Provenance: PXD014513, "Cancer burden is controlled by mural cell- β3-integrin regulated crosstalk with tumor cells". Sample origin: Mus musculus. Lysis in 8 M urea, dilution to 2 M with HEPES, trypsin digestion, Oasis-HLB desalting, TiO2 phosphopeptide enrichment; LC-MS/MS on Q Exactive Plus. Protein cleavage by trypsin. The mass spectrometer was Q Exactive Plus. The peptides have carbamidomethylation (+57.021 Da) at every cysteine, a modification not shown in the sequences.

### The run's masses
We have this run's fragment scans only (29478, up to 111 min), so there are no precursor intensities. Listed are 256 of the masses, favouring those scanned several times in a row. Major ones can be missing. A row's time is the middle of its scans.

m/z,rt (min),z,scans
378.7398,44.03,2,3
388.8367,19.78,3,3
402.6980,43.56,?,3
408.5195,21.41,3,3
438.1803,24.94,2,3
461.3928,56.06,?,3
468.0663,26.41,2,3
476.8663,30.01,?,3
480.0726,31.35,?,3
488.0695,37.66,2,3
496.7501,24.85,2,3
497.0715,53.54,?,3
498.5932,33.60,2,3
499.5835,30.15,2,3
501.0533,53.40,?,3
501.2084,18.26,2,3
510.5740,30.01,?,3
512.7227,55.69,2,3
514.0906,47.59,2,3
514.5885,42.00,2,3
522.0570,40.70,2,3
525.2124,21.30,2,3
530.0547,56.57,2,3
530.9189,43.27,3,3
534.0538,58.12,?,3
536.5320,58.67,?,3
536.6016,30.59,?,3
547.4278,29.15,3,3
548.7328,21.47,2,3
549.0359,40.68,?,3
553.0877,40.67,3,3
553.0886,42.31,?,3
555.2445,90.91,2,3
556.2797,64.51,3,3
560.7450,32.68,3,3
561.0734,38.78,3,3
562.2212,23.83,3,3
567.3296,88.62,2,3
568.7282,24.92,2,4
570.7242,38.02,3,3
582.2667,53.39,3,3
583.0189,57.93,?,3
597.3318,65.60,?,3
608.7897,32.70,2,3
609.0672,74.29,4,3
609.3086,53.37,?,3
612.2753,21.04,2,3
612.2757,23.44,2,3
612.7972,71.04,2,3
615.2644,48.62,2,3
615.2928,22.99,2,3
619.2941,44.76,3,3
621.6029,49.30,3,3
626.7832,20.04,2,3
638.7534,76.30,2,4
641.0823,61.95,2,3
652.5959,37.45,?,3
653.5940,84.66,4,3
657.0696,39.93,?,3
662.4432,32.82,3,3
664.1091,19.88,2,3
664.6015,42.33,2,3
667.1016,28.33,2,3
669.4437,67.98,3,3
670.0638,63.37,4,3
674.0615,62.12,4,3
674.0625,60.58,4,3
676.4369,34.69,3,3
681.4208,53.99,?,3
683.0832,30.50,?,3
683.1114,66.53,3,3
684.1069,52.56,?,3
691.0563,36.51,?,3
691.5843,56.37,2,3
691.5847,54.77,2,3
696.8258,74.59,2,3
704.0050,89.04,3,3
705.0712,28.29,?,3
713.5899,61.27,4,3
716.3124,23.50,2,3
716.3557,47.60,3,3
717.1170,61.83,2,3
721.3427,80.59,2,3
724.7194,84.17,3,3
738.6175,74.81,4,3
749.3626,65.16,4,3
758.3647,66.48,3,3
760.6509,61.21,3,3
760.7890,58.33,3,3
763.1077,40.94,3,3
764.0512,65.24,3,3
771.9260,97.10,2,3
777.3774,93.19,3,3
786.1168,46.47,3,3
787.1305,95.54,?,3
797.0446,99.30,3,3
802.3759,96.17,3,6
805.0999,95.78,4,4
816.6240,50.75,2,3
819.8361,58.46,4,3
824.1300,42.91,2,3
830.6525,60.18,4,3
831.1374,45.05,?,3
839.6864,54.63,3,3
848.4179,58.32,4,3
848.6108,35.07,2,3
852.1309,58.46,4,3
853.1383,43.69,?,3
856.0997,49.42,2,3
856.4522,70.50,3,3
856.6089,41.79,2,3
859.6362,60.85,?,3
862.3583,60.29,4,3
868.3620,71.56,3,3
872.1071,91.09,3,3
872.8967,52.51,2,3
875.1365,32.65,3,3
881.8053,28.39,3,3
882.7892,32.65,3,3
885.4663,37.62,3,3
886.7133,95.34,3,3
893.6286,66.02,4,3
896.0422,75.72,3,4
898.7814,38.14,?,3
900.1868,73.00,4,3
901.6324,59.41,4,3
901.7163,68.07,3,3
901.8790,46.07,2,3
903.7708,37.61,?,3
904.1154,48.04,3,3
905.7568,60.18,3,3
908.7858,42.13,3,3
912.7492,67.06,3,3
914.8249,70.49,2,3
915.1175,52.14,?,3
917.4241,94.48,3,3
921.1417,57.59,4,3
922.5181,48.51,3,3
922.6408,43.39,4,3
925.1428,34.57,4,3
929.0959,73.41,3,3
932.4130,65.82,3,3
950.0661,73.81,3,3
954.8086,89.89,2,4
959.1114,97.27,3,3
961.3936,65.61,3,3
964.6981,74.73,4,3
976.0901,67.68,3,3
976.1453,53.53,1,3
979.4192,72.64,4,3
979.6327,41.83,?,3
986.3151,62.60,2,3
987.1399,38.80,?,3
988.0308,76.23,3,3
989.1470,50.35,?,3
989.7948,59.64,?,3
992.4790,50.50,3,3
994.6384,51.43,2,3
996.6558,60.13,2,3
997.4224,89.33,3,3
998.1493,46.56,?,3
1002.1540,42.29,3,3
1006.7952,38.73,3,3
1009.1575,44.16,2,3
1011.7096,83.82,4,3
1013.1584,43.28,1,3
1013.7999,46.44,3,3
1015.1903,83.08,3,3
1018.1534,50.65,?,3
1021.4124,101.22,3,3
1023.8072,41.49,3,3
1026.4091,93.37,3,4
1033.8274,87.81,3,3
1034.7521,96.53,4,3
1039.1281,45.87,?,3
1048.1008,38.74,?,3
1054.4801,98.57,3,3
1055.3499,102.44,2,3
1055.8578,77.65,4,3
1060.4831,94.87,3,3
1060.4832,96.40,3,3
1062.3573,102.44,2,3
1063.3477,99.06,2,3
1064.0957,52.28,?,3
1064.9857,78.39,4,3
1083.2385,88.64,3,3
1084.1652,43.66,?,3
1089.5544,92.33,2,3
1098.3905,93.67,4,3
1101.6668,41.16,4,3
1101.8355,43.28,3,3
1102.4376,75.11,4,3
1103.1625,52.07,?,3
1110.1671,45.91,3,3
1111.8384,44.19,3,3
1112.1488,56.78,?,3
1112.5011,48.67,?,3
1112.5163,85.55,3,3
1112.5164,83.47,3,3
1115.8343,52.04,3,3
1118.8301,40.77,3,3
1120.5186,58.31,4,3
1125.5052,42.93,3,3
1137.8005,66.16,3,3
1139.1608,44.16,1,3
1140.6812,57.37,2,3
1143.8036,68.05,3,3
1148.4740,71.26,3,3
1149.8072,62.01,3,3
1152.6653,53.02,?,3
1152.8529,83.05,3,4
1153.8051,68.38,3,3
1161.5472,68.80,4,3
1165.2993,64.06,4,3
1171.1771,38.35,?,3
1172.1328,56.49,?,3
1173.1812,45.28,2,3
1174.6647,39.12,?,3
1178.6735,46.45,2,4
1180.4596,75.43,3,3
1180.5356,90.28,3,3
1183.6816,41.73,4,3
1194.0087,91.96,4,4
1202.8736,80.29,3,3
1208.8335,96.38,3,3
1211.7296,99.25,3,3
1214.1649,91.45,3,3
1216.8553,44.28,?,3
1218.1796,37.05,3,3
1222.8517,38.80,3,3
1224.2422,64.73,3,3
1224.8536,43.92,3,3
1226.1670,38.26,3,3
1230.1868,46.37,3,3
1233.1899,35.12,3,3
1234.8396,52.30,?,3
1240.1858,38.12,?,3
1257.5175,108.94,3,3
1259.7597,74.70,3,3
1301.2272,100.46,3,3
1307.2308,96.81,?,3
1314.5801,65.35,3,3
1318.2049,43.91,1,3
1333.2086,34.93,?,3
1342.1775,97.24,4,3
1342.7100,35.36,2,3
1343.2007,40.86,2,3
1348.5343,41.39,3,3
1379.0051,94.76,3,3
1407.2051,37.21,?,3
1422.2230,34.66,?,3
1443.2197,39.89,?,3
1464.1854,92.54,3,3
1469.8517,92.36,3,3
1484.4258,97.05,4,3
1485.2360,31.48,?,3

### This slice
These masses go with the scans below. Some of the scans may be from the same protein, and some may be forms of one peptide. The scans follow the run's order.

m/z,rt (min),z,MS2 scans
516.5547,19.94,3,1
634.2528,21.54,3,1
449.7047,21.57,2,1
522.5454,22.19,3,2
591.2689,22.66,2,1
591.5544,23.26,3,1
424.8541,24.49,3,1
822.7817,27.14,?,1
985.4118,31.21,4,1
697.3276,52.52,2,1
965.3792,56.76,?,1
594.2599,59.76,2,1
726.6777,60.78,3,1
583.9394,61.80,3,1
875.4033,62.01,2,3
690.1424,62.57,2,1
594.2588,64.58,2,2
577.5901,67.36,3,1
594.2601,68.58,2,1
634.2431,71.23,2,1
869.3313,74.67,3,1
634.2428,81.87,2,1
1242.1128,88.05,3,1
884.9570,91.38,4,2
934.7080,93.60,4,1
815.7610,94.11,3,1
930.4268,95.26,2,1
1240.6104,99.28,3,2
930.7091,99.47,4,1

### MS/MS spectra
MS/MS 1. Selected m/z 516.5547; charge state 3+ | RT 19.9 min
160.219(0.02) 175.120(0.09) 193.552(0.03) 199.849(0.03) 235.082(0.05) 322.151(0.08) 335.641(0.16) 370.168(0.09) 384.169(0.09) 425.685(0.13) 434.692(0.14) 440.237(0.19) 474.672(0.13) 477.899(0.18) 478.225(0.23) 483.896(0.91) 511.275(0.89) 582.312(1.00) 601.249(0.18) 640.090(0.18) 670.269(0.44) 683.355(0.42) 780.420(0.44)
Best hit: (-17.03)-QTHNHS(+79.97)PTAAQHR, probability 98%
Marked peaks:
mz,ion
175.120,y1+
440.237,y3+
511.275,y4+
582.312,y5+
683.355,y6+
780.420,y7+
601.249,b5+
670.269,b6-H3PO4+
335.641,b6-H3PO4++
384.169,b7-H3PO4++
434.692,b8-H3PO4++
474.672,b8-H2O++
322.151,a3+
483.896,precursor-H3PO4+++

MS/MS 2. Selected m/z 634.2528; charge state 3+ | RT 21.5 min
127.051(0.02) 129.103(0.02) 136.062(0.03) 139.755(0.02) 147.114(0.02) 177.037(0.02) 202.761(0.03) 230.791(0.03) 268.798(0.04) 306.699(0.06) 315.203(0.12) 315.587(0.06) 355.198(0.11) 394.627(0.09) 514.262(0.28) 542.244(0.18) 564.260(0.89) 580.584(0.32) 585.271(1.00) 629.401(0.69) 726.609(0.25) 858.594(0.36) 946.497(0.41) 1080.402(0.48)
Best hit: GNDS(+79.97)DGEAESDDPEKKK, probability 55%; alternatively GNDSDGEAES(+79.97)DDPEKKK, probability 5%
Positional isomers that this scan does not fully resolve.
Marked peaks (first sequence):
mz,ion
147.114,y1+
629.401,y5+
315.203,y5++
946.497,y8+
129.103,y1-H2O+
355.198,int. PEK

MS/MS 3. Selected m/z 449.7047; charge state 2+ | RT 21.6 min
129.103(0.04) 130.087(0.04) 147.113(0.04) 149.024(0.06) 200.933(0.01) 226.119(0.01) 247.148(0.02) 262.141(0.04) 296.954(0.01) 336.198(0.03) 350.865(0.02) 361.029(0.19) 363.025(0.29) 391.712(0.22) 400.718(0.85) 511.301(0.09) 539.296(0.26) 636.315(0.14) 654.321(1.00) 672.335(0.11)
Best hit: no reliable match

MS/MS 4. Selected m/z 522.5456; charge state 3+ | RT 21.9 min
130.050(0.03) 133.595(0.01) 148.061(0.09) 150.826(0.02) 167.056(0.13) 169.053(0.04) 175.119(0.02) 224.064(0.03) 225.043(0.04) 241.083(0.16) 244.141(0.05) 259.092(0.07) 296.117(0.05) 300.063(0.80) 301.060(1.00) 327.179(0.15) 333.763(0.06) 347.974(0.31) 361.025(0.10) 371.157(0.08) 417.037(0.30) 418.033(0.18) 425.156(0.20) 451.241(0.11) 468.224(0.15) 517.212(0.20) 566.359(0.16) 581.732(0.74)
Best hit: SRT(+79.97)PSASHEEQQE, probability 75%; alternatively S(+79.97)RTPSASHEEQQE, probability 10%
Positional isomers that this scan does not fully resolve.
Marked peaks (first sequence):
mz,ion
148.061,y1+
244.141,b2+
425.156,b3+
517.212,b9++
581.732,b10++
130.050,y1-H2O+
259.092,y2-NH3+
327.179,b3-H3PO4+
296.117,b5-H2O++
468.224,b9-H3PO4++

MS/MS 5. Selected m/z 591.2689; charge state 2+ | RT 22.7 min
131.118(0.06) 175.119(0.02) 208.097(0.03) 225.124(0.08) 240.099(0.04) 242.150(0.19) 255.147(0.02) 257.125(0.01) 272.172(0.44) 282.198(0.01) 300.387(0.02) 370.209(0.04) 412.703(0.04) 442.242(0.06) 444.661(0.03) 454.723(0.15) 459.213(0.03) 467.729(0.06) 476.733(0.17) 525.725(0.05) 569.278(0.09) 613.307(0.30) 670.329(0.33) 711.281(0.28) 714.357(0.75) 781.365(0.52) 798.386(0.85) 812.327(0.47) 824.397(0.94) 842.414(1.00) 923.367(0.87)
Best hit: IQQTGNTS(+79.97)PR, probability 95%
Marked peaks:
mz,ion
175.119,y1+
272.172,y2+
711.281,y6+
812.327,y7+
242.150,b2+
370.209,b3+
255.147,y2-NH3+
442.242,y4-H3PO4+
613.307,y6-H3PO4+
714.357,y7-H3PO4+
842.414,y8-H3PO4+
923.367,y8-NH3+
525.725,y9-H2O++
225.124,b2-NH3+
257.125,int. QQ

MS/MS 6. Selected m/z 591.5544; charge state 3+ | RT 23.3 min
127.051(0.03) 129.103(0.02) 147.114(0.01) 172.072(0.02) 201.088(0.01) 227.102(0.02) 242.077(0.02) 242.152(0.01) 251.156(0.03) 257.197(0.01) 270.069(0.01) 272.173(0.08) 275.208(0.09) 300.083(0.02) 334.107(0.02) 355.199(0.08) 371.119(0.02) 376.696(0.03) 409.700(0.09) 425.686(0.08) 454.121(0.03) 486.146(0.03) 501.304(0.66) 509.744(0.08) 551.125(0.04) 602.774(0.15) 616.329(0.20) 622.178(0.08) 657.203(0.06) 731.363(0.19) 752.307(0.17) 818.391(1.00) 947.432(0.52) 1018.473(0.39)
Best hit: GNDS(+79.97)DGEAESDDPEKK, probability 99%
Marked peaks:
mz,ion
147.114,y1+
275.208,y2+
501.304,y4+
251.156,y4++
616.329,y5+
731.363,y6+
818.391,y7+
409.700,y7++
947.432,y8+
1018.473,y9+
509.744,y9++
602.774,y11++
172.072,b2+
129.103,y1-H2O+
257.197,y2-H2O+
242.152,y4-H2O++
752.307,y14-H3PO4++
270.069,b3-NH3+
657.203,b7-H3PO4+
201.088,int. EA
227.102,int. PE
355.199,int. PEK

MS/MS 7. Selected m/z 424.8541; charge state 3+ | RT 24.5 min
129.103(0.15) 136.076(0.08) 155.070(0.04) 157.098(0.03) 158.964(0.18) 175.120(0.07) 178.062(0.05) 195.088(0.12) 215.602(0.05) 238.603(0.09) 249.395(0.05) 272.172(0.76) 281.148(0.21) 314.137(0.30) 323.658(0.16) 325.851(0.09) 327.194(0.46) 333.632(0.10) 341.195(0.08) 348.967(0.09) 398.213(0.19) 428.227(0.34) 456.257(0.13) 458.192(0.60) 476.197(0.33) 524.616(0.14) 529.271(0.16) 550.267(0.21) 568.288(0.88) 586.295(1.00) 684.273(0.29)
Best hit: GHHGSLGTSS(+79.97)PR, probability 95%
Marked peaks:
mz,ion
175.120,y1+
272.172,y2+
684.273,y6+
195.088,b2+
476.197,b5+
238.603,b5++
323.658,b7++
341.195,y3-H3PO4+
428.227,y4-H3PO4+
529.271,y5-H3PO4+
586.295,y6-H3PO4+
333.632,y6-H2O++
314.137,b3-H2O+
458.192,b5-H2O+

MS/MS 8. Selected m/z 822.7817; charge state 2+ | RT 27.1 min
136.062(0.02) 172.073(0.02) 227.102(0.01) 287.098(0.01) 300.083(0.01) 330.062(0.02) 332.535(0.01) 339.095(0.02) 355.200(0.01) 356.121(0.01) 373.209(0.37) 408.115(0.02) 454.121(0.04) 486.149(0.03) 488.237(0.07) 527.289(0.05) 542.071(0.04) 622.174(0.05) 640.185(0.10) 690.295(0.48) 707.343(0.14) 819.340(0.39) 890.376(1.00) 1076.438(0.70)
Against scan 6, this peptide measures about 128.09 Da lighter. The peaks in common include that scan's b2+. Moved by the same mass: that scan's y4+ to 373.209 (y3+ here), y5+ to 488.237 (y4+ here), y7+ to 690.295 (y6+ here), y8+ to 819.340 (y7+ here), y9+ to 890.376 (y8+ here).
Best hit: GNDS(+79.97)DGEAESDDPEK, probability 99%
Marked peaks:
mz,ion
373.209,y3+
488.237,y4+
690.295,y6+
819.340,y7+
890.376,y8+
1076.438,y10+
172.073,b2+
287.098,b3+
355.200,y3-H2O+
356.121,b4-H3PO4+
227.102,int. PE

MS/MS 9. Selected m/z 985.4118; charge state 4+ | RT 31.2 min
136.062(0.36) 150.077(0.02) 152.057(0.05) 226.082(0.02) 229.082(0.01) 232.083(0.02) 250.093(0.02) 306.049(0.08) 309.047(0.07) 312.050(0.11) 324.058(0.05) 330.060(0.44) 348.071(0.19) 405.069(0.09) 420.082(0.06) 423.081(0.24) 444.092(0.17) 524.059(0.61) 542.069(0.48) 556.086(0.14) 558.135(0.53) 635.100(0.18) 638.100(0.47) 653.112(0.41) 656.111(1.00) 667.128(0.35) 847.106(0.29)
Best hit: none found

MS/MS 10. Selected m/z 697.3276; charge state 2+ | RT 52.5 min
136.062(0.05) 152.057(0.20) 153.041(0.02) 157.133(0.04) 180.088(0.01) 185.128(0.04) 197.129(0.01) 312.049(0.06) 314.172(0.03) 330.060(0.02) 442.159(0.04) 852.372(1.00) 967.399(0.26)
Best hit: ALELDPDNDTYK, probability 90%
Marked peaks:
mz,ion
852.372,y7+
967.399,y8+
185.128,b2+
314.172,b3+
157.133,a2+
442.159,int. DPDN

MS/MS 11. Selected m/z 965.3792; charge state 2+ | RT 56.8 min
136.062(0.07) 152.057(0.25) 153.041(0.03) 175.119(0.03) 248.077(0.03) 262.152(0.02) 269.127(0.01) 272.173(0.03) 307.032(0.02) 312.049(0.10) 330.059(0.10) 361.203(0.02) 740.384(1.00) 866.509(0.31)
Best hit: GGAAGSS(+79.97)PEQTS(+79.97)PPGGAWR, probability 35%; alternatively GGAAGS(+79.97)SPEQTS(+79.97)PPGGAWR, probability 10%; alternatively GGAAGS(+79.97)S(+79.97)PEQTSPPGGAWR, probability 5%
Positional isomers that this scan does not fully resolve.
Marked peaks (first sequence):
mz,ion
175.119,y1+
361.203,y2+
740.384,y7+

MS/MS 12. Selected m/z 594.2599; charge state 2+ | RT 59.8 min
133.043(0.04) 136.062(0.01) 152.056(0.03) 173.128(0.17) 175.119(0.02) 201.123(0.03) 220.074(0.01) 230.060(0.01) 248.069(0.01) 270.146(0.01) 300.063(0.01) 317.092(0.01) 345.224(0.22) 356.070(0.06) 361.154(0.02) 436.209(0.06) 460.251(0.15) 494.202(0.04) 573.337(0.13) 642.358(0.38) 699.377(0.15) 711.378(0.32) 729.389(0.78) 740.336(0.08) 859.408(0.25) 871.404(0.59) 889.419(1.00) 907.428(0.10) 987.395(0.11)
Best hit: SLCSS(+79.97)LDGLR, probability 99%
Marked peaks:
mz,ion
175.119,y1+
345.224,y3+
460.251,y4+
573.337,y5+
740.336,y6+
987.395,y8+
494.202,y8++
201.123,b2+
361.154,b3+
642.358,y6-H3PO4+
729.389,y7-H3PO4+
889.419,y8-H3PO4+
173.128,a2+
220.074,int. CS-CO
230.060,int. CS-H2O
248.069,int. CS
133.043,immonium C(cam)

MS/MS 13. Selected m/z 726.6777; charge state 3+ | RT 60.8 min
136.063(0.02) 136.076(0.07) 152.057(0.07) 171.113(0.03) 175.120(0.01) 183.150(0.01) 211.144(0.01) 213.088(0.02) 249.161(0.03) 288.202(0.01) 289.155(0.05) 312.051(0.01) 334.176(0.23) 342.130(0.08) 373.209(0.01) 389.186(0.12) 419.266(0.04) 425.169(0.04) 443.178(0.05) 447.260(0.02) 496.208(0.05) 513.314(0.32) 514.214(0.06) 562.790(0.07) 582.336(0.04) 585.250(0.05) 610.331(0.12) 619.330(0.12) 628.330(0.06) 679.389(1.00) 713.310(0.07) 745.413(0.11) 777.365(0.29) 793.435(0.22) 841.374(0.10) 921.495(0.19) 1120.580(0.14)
Best hit: VAYIPDETAAQQNPS(+79.97)PQLR, probability 99%
Marked peaks:
mz,ion
175.120,y1+
288.202,y2+
513.314,y4+
777.365,y6+
389.186,y6++
171.113,b2+
334.176,b3+
447.260,b4+
582.336,y5-H3PO4+
679.389,y6-H3PO4+
793.435,y7-H3PO4+
921.495,y8-H3PO4+
1120.580,y10-H3PO4+
419.266,a4+
183.150,int. IP-CO
211.144,int. IP
213.088,int. PD
342.130,int. PDE
443.178,int. PDET
514.214,int. PDETA
585.250,int. PDETAA
136.076,immonium Y

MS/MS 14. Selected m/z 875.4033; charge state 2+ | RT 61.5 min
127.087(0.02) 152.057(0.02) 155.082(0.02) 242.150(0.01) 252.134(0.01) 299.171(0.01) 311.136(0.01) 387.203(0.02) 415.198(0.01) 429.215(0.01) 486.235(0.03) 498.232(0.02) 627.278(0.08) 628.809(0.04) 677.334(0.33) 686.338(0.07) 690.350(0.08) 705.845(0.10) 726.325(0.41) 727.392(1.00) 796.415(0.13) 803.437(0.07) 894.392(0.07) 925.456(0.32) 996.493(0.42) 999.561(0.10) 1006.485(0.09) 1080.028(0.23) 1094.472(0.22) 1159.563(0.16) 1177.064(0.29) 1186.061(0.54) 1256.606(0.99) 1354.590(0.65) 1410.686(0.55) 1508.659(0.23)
Best hit: LQGPPYAES(+79.97)PPCVVR, probability 99%
Marked peaks:
mz,ion
727.392,y6+
894.392,y7+
1094.472,y9+
1354.590,y11+
726.325,y12++
1508.659,y13+
242.150,b2+
299.171,b3+
796.415,y7-H3PO4+
996.493,y9-H3PO4+
1159.563,y10-H3PO4+
1256.606,y11-H3PO4+
628.809,y11-H3PO4++
677.334,y12-H3PO4++
1410.686,y13-H3PO4+
705.845,y13-H3PO4++
127.087,int. GP-CO
155.082,int. GP
252.134,int. GPP
415.198,int. GPPY
429.215,int. PPYA

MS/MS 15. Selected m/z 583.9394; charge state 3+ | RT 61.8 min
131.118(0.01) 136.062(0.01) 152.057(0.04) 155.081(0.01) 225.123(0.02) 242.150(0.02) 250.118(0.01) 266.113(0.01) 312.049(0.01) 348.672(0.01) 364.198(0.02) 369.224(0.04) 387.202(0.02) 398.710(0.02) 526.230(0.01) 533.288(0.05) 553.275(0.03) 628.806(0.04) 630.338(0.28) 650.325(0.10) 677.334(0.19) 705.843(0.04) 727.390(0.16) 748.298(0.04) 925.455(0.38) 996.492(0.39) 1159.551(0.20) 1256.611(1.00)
Best hit: LQGPPYAES(+79.97)PPCVVR, probability 99%
Marked peaks:
mz,ion
533.288,y4+
630.338,y5+
364.198,y6++
242.150,b2+
727.390,b7+
398.710,y7-H3PO4++
996.492,y9-H3PO4+
1159.551,y10-H3PO4+
1256.611,y11-H3PO4+
628.806,y11-H3PO4++
677.334,y12-H3PO4++
705.843,y13-H3PO4++
225.123,b2-NH3+
925.455,b9-H3PO4+
155.081,int. GP

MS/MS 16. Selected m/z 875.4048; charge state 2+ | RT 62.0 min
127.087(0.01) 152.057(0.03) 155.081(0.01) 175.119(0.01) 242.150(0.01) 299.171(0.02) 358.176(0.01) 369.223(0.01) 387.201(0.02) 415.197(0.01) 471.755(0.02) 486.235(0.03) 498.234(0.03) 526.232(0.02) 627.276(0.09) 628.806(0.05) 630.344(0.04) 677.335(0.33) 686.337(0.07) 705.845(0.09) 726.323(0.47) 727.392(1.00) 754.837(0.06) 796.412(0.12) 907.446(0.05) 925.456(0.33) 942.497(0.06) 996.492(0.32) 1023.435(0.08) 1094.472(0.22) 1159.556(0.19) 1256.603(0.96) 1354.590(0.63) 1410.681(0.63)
The same precursor as scan 14. Shared peaks include that scan's b2+, b3+, y6+, y9+, y11+ and y12++.
Best hit: LQGPPYAES(+79.97)PPCVVR, probability 99%
Marked peaks:
mz,ion
175.119,y1+
630.344,y5+
727.392,y6+
1094.472,y9+
1354.590,y11+
726.323,y12++
754.837,y13++
242.150,b2+
299.171,b3+
796.412,y7-H3PO4+
996.492,y9-H3PO4+
1159.556,y10-H3PO4+
1256.603,y11-H3PO4+
628.806,y11-H3PO4++
677.335,y12-H3PO4++
1410.681,y13-H3PO4+
705.845,y13-H3PO4++
127.087,int. GP-CO
155.081,int. GP
358.176,int. PPY
415.197,int. GPPY

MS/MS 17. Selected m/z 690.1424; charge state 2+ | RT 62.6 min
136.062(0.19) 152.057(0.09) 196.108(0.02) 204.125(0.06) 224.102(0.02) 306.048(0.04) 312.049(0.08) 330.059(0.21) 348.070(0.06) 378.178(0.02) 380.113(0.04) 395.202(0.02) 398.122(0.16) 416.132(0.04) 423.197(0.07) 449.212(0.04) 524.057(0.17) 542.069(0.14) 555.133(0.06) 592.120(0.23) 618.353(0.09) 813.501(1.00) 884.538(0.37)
Best hit: not identified

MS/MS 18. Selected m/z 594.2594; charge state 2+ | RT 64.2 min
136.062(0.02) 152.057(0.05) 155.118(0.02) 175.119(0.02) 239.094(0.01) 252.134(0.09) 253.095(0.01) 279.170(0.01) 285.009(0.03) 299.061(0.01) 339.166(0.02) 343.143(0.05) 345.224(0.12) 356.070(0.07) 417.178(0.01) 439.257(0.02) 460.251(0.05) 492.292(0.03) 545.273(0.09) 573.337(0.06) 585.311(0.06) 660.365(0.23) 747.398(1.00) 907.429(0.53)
The same precursor as scan 12, but 4 min later. A modification may sit on another residue here, which would move the fragments between the two sites. The peaks in common include scan 12's y1+, y3+, y4+ and y5+.
Best hit: S(+79.97)LCSSLDGLR, probability 99%
Marked peaks:
mz,ion
175.119,y1+
345.224,y3+
460.251,y4+
573.337,y5+
660.365,y6+
747.398,y7+
907.429,y8+
343.143,b3-H3PO4+
253.095,a2+
545.273,precursor-H3PO4++

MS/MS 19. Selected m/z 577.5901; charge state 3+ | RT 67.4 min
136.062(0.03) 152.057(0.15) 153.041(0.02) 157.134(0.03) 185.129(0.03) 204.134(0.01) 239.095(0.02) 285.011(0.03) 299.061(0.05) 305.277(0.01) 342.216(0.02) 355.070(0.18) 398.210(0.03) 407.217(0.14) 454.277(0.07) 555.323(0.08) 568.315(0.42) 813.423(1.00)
Best hit: LAAS(+79.97)QTS(+79.97)VPFDHLGK, probability 40%; alternatively LAAS(+79.97)QT(+79.97)SVPFDHLGK, probability 35%; alternatively LAASQT(+79.97)S(+79.97)VPFDHLGK, probability 15%
Positional isomers that this scan does not fully resolve.
Marked peaks (first sequence):
mz,ion
204.134,y2+
454.277,y4+
813.423,y7+
407.217,y7++
185.129,b2+
398.210,y7-H2O++
157.134,a2+

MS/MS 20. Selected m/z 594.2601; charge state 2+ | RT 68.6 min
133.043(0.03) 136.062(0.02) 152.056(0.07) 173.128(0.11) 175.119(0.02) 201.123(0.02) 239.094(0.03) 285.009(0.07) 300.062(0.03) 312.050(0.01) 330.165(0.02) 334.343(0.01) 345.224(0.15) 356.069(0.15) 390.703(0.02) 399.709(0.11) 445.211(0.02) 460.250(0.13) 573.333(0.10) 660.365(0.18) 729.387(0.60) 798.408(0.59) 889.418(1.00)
The same precursor as scan 12, but 9 min later. A modification may sit on another residue here, which would move the fragments between the two sites. Recurring here: that scan's b2+, y1+, y3+, y4+ and y5+.
Best hit: SLCS(+79.97)SLDGLR, probability 98%
Marked peaks:
mz,ion
175.119,y1+
345.224,y3+
460.250,y4+
573.333,y5+
660.365,y6+
201.123,b2+
729.387,y7-H3PO4+
889.418,y8-H3PO4+
445.211,y8-H3PO4++
173.128,a2+
133.043,immonium C(cam)

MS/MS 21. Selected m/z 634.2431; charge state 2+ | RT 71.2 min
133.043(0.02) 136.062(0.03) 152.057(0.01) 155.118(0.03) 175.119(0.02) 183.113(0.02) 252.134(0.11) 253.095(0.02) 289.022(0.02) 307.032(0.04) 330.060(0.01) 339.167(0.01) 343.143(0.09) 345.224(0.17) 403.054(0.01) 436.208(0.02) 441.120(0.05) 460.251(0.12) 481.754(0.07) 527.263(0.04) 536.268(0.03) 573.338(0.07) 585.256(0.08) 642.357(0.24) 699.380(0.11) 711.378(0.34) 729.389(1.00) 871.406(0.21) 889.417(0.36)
Relative to scan 20, the neutral mass is about 79.97 Da heavier. The peaks in common include that scan's y1+, y3+, y4+ and y5+.
Best hit: S(+79.97)LCSS(+79.97)LDGLR, probability 95%
Marked peaks:
mz,ion
175.119,y1+
345.224,y3+
460.251,y4+
573.338,y5+
441.120,b3+
642.357,y6-H3PO4+
729.389,y7-H3PO4+
889.417,y8-H3PO4+
183.113,b2-H3PO4+
343.143,b3-H3PO4+
253.095,a2+
585.256,precursor-H3PO4++
133.043,immonium C(cam)

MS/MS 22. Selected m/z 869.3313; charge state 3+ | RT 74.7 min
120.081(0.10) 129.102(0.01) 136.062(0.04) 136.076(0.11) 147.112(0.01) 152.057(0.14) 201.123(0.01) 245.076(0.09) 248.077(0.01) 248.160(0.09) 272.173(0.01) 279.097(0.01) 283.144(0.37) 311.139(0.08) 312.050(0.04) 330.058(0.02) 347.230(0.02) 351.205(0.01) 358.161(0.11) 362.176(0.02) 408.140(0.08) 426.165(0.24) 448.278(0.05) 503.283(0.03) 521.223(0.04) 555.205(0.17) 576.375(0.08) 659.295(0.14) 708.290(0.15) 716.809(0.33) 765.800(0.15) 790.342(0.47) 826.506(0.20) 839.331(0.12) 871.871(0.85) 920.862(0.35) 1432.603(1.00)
Best hit: FYDEIYFDS(+79.97)DS(+79.97)EDEDKTVTK, probability 98%
Marked peaks:
mz,ion
147.112,y1+
248.160,y2+
347.230,y3+
448.278,y4+
576.375,y5+
311.139,b2+
426.165,b3+
555.205,b4+
129.102,y1-H2O+
708.290,y12-H3PO4++
765.800,y13-H3PO4++
839.331,y14-H3PO4++
920.862,y15-H3PO4++
283.144,a2+
358.161,int. DEI
408.140,int. YDE
521.223,int. YDEI
120.081,immonium F
136.076,immonium Y

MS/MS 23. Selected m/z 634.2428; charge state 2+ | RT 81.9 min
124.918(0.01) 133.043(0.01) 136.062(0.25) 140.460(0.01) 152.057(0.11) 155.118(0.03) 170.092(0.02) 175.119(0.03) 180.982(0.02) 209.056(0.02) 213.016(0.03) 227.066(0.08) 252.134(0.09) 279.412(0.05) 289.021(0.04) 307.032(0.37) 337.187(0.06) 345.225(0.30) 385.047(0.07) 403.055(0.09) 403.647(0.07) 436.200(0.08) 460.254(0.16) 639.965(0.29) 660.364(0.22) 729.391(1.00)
The same precursor as scan 21, but 11 min later. A modification may sit on another residue here, which would move the fragments between the two sites. Shared peaks include scan 21's y1+, y3+ and y4+.
Best hit: S(+79.97)LCS(+79.97)SLDGLR, probability 85%; alternatively S(+79.97)LCSS(+79.97)LDGLR, probability 15%
Positional isomers that this scan does not fully resolve.
Marked peaks (first sequence):
mz,ion
175.119,y1+
345.225,y3+
460.254,y4+
660.364,y6+
729.391,y7-H3PO4+
133.043,immonium C(cam)

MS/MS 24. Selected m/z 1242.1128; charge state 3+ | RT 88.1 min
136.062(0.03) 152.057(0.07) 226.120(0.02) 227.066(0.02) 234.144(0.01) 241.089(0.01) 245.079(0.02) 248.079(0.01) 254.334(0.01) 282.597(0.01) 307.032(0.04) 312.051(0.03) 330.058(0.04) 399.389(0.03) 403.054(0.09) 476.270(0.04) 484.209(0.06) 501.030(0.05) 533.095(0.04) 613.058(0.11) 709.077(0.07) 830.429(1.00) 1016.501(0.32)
Best hit: EYEEDDDDEYDS(+79.97)EMDDFIEDEGEPQEEISK, probability 25%; alternatively EY(+79.97)EEDDDDEYDSEMDDFIEDEGEPQEEISK, probability 20%; alternatively EYEEDDDDEY(+79.97)DSEMDDFIEDEGEPQEEISK, probability 15%
Positional isomers that this scan does not fully resolve.
Marked peaks (first sequence):
mz,ion
234.144,y2+
476.270,y4+
830.429,y7+
1016.501,y9+
226.120,int. PQ

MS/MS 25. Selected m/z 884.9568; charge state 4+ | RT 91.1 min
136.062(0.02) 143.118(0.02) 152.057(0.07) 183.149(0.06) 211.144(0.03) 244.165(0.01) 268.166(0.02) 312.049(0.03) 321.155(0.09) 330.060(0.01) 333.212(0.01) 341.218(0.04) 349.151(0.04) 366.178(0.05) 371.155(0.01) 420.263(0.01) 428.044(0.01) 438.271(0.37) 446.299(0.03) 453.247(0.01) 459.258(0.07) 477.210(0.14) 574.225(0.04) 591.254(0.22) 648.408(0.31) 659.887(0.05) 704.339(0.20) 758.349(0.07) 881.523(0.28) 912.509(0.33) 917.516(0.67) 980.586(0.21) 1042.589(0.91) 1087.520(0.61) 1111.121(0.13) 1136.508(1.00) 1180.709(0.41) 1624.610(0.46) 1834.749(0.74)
Best hit: (-17.03)-QAS(+79.97)PQNLGSSGLLHPQMSPLLHSLVGQHILSVK, probability 85%
Marked peaks:
mz,ion
333.212,y3+
446.299,y4+
881.523,y8+
980.586,y9+
1180.709,y11+
1042.589,y19++
1111.121,y20++
912.509,y26+++
349.151,b4-H3PO4+
477.210,b5-H3PO4+
591.254,b6-H3PO4+
704.339,b7-H3PO4+
453.247,int. PQNL

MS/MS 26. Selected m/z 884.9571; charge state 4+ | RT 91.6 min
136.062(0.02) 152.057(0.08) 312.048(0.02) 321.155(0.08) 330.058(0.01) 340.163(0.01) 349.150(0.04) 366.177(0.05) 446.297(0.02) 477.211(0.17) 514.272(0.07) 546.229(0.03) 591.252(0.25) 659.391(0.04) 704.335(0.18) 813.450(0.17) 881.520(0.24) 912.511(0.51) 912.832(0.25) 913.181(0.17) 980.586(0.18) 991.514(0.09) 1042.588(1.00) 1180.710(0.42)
The same precursor as scan 25. Recurring here: that scan's y4+, y8+, y9+, y11+, y19++ and y26+++.
Best hit: (-17.03)-QAS(+79.97)PQNLGSSGLLHPQMSPLLHSLVGQHILSVK, probability 90%
Marked peaks:
mz,ion
446.297,y4+
881.520,y8+
980.586,y9+
1180.710,y11+
659.391,y12++
1042.588,y19++
912.511,y26+++
349.150,b4-H3PO4+
477.211,b5-H3PO4+
591.252,b6-H3PO4+
704.335,b7-H3PO4+
340.163,int. PQN

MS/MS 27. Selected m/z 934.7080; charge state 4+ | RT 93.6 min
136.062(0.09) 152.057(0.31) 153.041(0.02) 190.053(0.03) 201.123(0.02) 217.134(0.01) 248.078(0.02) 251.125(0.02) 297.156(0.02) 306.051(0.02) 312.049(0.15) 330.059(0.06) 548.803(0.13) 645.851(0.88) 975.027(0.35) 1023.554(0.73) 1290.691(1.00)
Best hit: (+42.01)-M(+15.99)LSGS(+79.97)PGQTPPAPFPSPPPPAPAQPPPPFPQFHVK, probability 25%; alternatively (+42.01)-M(+15.99)LSGSPGQTPPAPFPS(+79.97)PPPPAPAQPPPPFPQFHVK, probability 15%; alternatively (+42.01)-M(+15.99)LSGSPGQT(+79.97)PPAPFPSPPPPAPAQPPPPFPQFHVK, probability 10%; alternatively (+42.01)-M(+15.99)LS(+79.97)GSPGQTPPAPFPSPPPPAPAQPPPPFPQFHVK, probability 5%
Positional isomers that this scan does not fully resolve.
Marked peaks (first sequence):
mz,ion
548.803,y9++
1290.691,y11+
645.851,y11++
975.027,y18++
1023.554,y19++
190.053,b1+
201.123,int. LS
297.156,int. PAQ

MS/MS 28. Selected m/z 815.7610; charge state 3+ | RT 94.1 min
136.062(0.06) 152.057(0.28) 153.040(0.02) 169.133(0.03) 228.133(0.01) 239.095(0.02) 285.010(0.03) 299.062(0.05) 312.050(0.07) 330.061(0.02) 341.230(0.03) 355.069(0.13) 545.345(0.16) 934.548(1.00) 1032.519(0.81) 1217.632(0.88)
Best hit: ARLPSLS(+79.97)VQPVSNADWVWLVK, probability 35%; alternatively ARLPS(+79.97)LSVQPVSNADWVWLVK, probability 25%
Positional isomers that this scan does not fully resolve.
Marked peaks (first sequence):
mz,ion
545.345,y4+
1217.632,y10+
341.230,b3+
1032.519,b9+
934.548,b9-H3PO4+
228.133,int. VQ

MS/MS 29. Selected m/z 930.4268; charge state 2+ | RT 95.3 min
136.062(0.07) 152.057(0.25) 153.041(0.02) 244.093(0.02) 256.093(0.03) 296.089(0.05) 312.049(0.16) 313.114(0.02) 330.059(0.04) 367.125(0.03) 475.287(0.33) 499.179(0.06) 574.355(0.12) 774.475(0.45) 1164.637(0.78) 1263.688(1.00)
Best hit: DQS(+79.97)GEVDFQSLVSQLK, probability 90%
Marked peaks:
mz,ion
475.287,y4+
574.355,y5+
774.475,y7+
1164.637,y10+
1263.688,y11+
244.093,b2+
313.114,b3-H3PO4+
499.179,b5-H3PO4+

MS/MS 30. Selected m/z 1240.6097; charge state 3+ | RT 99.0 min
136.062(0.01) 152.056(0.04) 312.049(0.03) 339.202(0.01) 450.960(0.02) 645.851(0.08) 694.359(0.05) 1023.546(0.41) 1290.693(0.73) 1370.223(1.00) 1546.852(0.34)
Best hit: (+42.01)-MLSGS(+79.97)PGQTPPAPFPSPPPPAPAQPPPPFPQFHVK, probability 40%; alternatively (+42.01)-MLSGSPGQT(+79.97)PPAPFPSPPPPAPAQPPPPFPQFHVK, probability 10%; alternatively (+42.01)-MLS(+79.97)GSPGQTPPAPFPSPPPPAPAQPPPPFPQFHVK, probability 5%
Positional isomers that this scan does not fully resolve.
Marked peaks (first sequence):
mz,ion
1290.693,y11+
645.851,y11++
1023.546,y19++
1370.223,y26++

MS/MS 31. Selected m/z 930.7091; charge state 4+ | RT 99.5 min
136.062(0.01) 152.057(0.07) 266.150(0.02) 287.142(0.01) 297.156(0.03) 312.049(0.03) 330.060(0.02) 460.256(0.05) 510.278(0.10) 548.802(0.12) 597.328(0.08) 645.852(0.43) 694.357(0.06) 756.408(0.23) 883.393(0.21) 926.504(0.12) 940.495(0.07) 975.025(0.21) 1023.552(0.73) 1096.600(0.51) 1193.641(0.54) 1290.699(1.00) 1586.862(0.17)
Best hit: (+42.01)-MLSGS(+79.97)PGQTPPAPFPSPPPPAPAQPPPPFPQFHVK, probability 50%; alternatively (+42.01)-MLSGSPGQT(+79.97)PPAPFPSPPPPAPAQPPPPFPQFHVK, probability 20%; alternatively (+42.01)-MLSGSPGQTPPAPFPS(+79.97)PPPPAPAQPPPPFPQFHVK, probability 10%; alternatively (+42.01)-MLS(+79.97)GSPGQTPPAPFPSPPPPAPAQPPPPFPQFHVK, probability 10%
Positional isomers that this scan does not fully resolve.
Marked peaks (first sequence):
mz,ion
1096.600,y9+
548.802,y9++
1193.641,y10+
597.328,y10++
1290.699,y11+
645.852,y11++
1586.862,y14+
926.504,y17++
975.025,y18++
1023.552,y19++
287.142,b2+
883.393,b9-H3PO4+
266.150,int. PPA
297.156,int. PAQ
460.256,int. PPPPA

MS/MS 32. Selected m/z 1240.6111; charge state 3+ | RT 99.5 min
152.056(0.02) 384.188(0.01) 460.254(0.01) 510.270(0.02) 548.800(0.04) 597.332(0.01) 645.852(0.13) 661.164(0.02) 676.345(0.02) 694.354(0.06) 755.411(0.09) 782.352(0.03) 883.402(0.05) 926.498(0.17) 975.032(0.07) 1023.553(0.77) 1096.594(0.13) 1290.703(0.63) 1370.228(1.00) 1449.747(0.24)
Best hit: (+42.01)-MLSGS(+79.97)PGQTPPAPFPSPPPPAPAQPPPPFPQFHVK, probability 70%; alternatively (+42.01)-MLS(+79.97)GSPGQTPPAPFPSPPPPAPAQPPPPFPQFHVK, probability 15%; alternatively (+42.01)-MLSGSPGQT(+79.97)PPAPFPSPPPPAPAQPPPPFPQFHVK, probability 5%
Positional isomers that this scan does not fully resolve.
Marked peaks (first sequence):
mz,ion
755.411,y6+
1096.594,y9+
548.800,y9++
597.332,y10++
1290.703,y11+
645.852,y11++
926.498,y17++
975.032,y18++
1023.553,y19++
1370.228,y26++
782.352,b8-H3PO4+
883.402,b9-H3PO4+
384.188,int. PGQT
460.254,int. PPPPA
510.270,int. PPAPF

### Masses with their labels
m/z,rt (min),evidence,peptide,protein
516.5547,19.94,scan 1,(-17.03)-QTHNHS(+79.97)PTAAQHR,Bud13
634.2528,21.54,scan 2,GNDS(+79.97)DGEAESDDPEKKK (uncertain),"Vps4b, if the peptide is right"
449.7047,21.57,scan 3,no label,-
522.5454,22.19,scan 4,SRT(+79.97)PSASHEEQQE (site uncertain),Sgta
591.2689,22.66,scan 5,IQQTGNTS(+79.97)PR,Csnk1e
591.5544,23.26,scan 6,GNDS(+79.97)DGEAESDDPEKK,Vps4b
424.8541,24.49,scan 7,GHHGSLGTSS(+79.97)PR,Bud13
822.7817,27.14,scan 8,GNDS(+79.97)DGEAESDDPEK,Vps4b
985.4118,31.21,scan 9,no label,-
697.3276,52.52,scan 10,ALELDPDNDTYK,Sgta
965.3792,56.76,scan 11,GGAAGSS(+79.97)PEQTS(+79.97)PPGGAWR (only a guess),"Mapkapk2, if the peptide is right"
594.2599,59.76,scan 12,SLCSS(+79.97)LDGLR,a variant or close relative of gag
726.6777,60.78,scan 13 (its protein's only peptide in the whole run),VAYIPDETAAQQNPS(+79.97)PQLR,Igf2bp3 (rests on one peptide)
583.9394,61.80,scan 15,LQGPPYAES(+79.97)PPCVVR,gag
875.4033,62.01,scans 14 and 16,LQGPPYAES(+79.97)PPCVVR,gag
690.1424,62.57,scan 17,no label,-
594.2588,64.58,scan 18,S(+79.97)LCSSLDGLR,a variant or close relative of gag
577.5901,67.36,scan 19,LAAS(+79.97)QTS(+79.97)VPFDHLGK (site uncertain),Csnk1e
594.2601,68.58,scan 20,SLCS(+79.97)SLDGLR,a variant or close relative of gag
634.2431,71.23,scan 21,S(+79.97)LCSS(+79.97)LDGLR,a variant or close relative of gag
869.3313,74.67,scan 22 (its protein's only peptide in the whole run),FYDEIYFDS(+79.97)DS(+79.97)EDEDKTVTK,Eapp (rests on one peptide)
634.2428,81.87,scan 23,S(+79.97)LCS(+79.97)SLDGLR (site uncertain),a variant or close relative of gag
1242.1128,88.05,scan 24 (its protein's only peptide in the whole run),EYEEDDDDEYDS(+79.97)EMDDFIEDEGEPQEEISK (only a guess),"Spty2d1, if the peptide is right (rests on one peptide)"
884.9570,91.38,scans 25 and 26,(-17.03)-QAS(+79.97)PQNLGSSGLLHPQMSPLLHSLVGQHILSVK,Cad
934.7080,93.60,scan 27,(+42.01)-M(+15.99)LSGS(+79.97)PGQTPPAPFPSPPPPAPAQPPPPFPQFHVK (only a guess),"Mapkapk2, if the peptide is right"
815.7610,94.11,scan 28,ARLPSLS(+79.97)VQPVSNADWVWLVK (only a guess),"Arfgef3, if the peptide is right"
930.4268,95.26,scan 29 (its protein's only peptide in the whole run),DQS(+79.97)GEVDFQSLVSQLK,Phka1 (rests on one peptide)
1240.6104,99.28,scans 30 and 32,(+42.01)-MLSGS(+79.97)PGQTPPAPFPSPPPPAPAQPPPPFPQFHVK (site uncertain),Mapkapk2
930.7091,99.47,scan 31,(+42.01)-MLSGS(+79.97)PGQTPPAPFPSPPPPAPAQPPPPFPQFHVK (site uncertain),Mapkapk2

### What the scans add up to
- Scans 1 and 7: 2 peptides of BUD13 homolog (Bud13, Q8R149). These scans cover residues 255-279 of its 637 residues.
- Scans 4 and 10: 2 peptides of Small glutamine-rich tetratricopeptide repeat-containing protein alpha (Sgta, Q8BJU0). These scans cover residues 186-197 and 303-315 of its 315 residues.
- Scans 5 and 19: 2 peptides of Casein kinase I isoform epsilon (Csnk1e, Q9JMK2). These scans cover residues 356-365 and 402-416 of its 416 residues.
- Scans 6 and 8: 2 peptides of Vacuolar protein sorting-associated protein 4B (Vps4b, P46467). These scans cover residues 99-114 of its 444 residues. Scan 2 may belong here too.
- Scans 12, 14, 15, 16, 18, 20, 21 and 23: 2 peptides of human endogenous retrovirus K endopeptidase (gag, Q61213) or of its close relatives.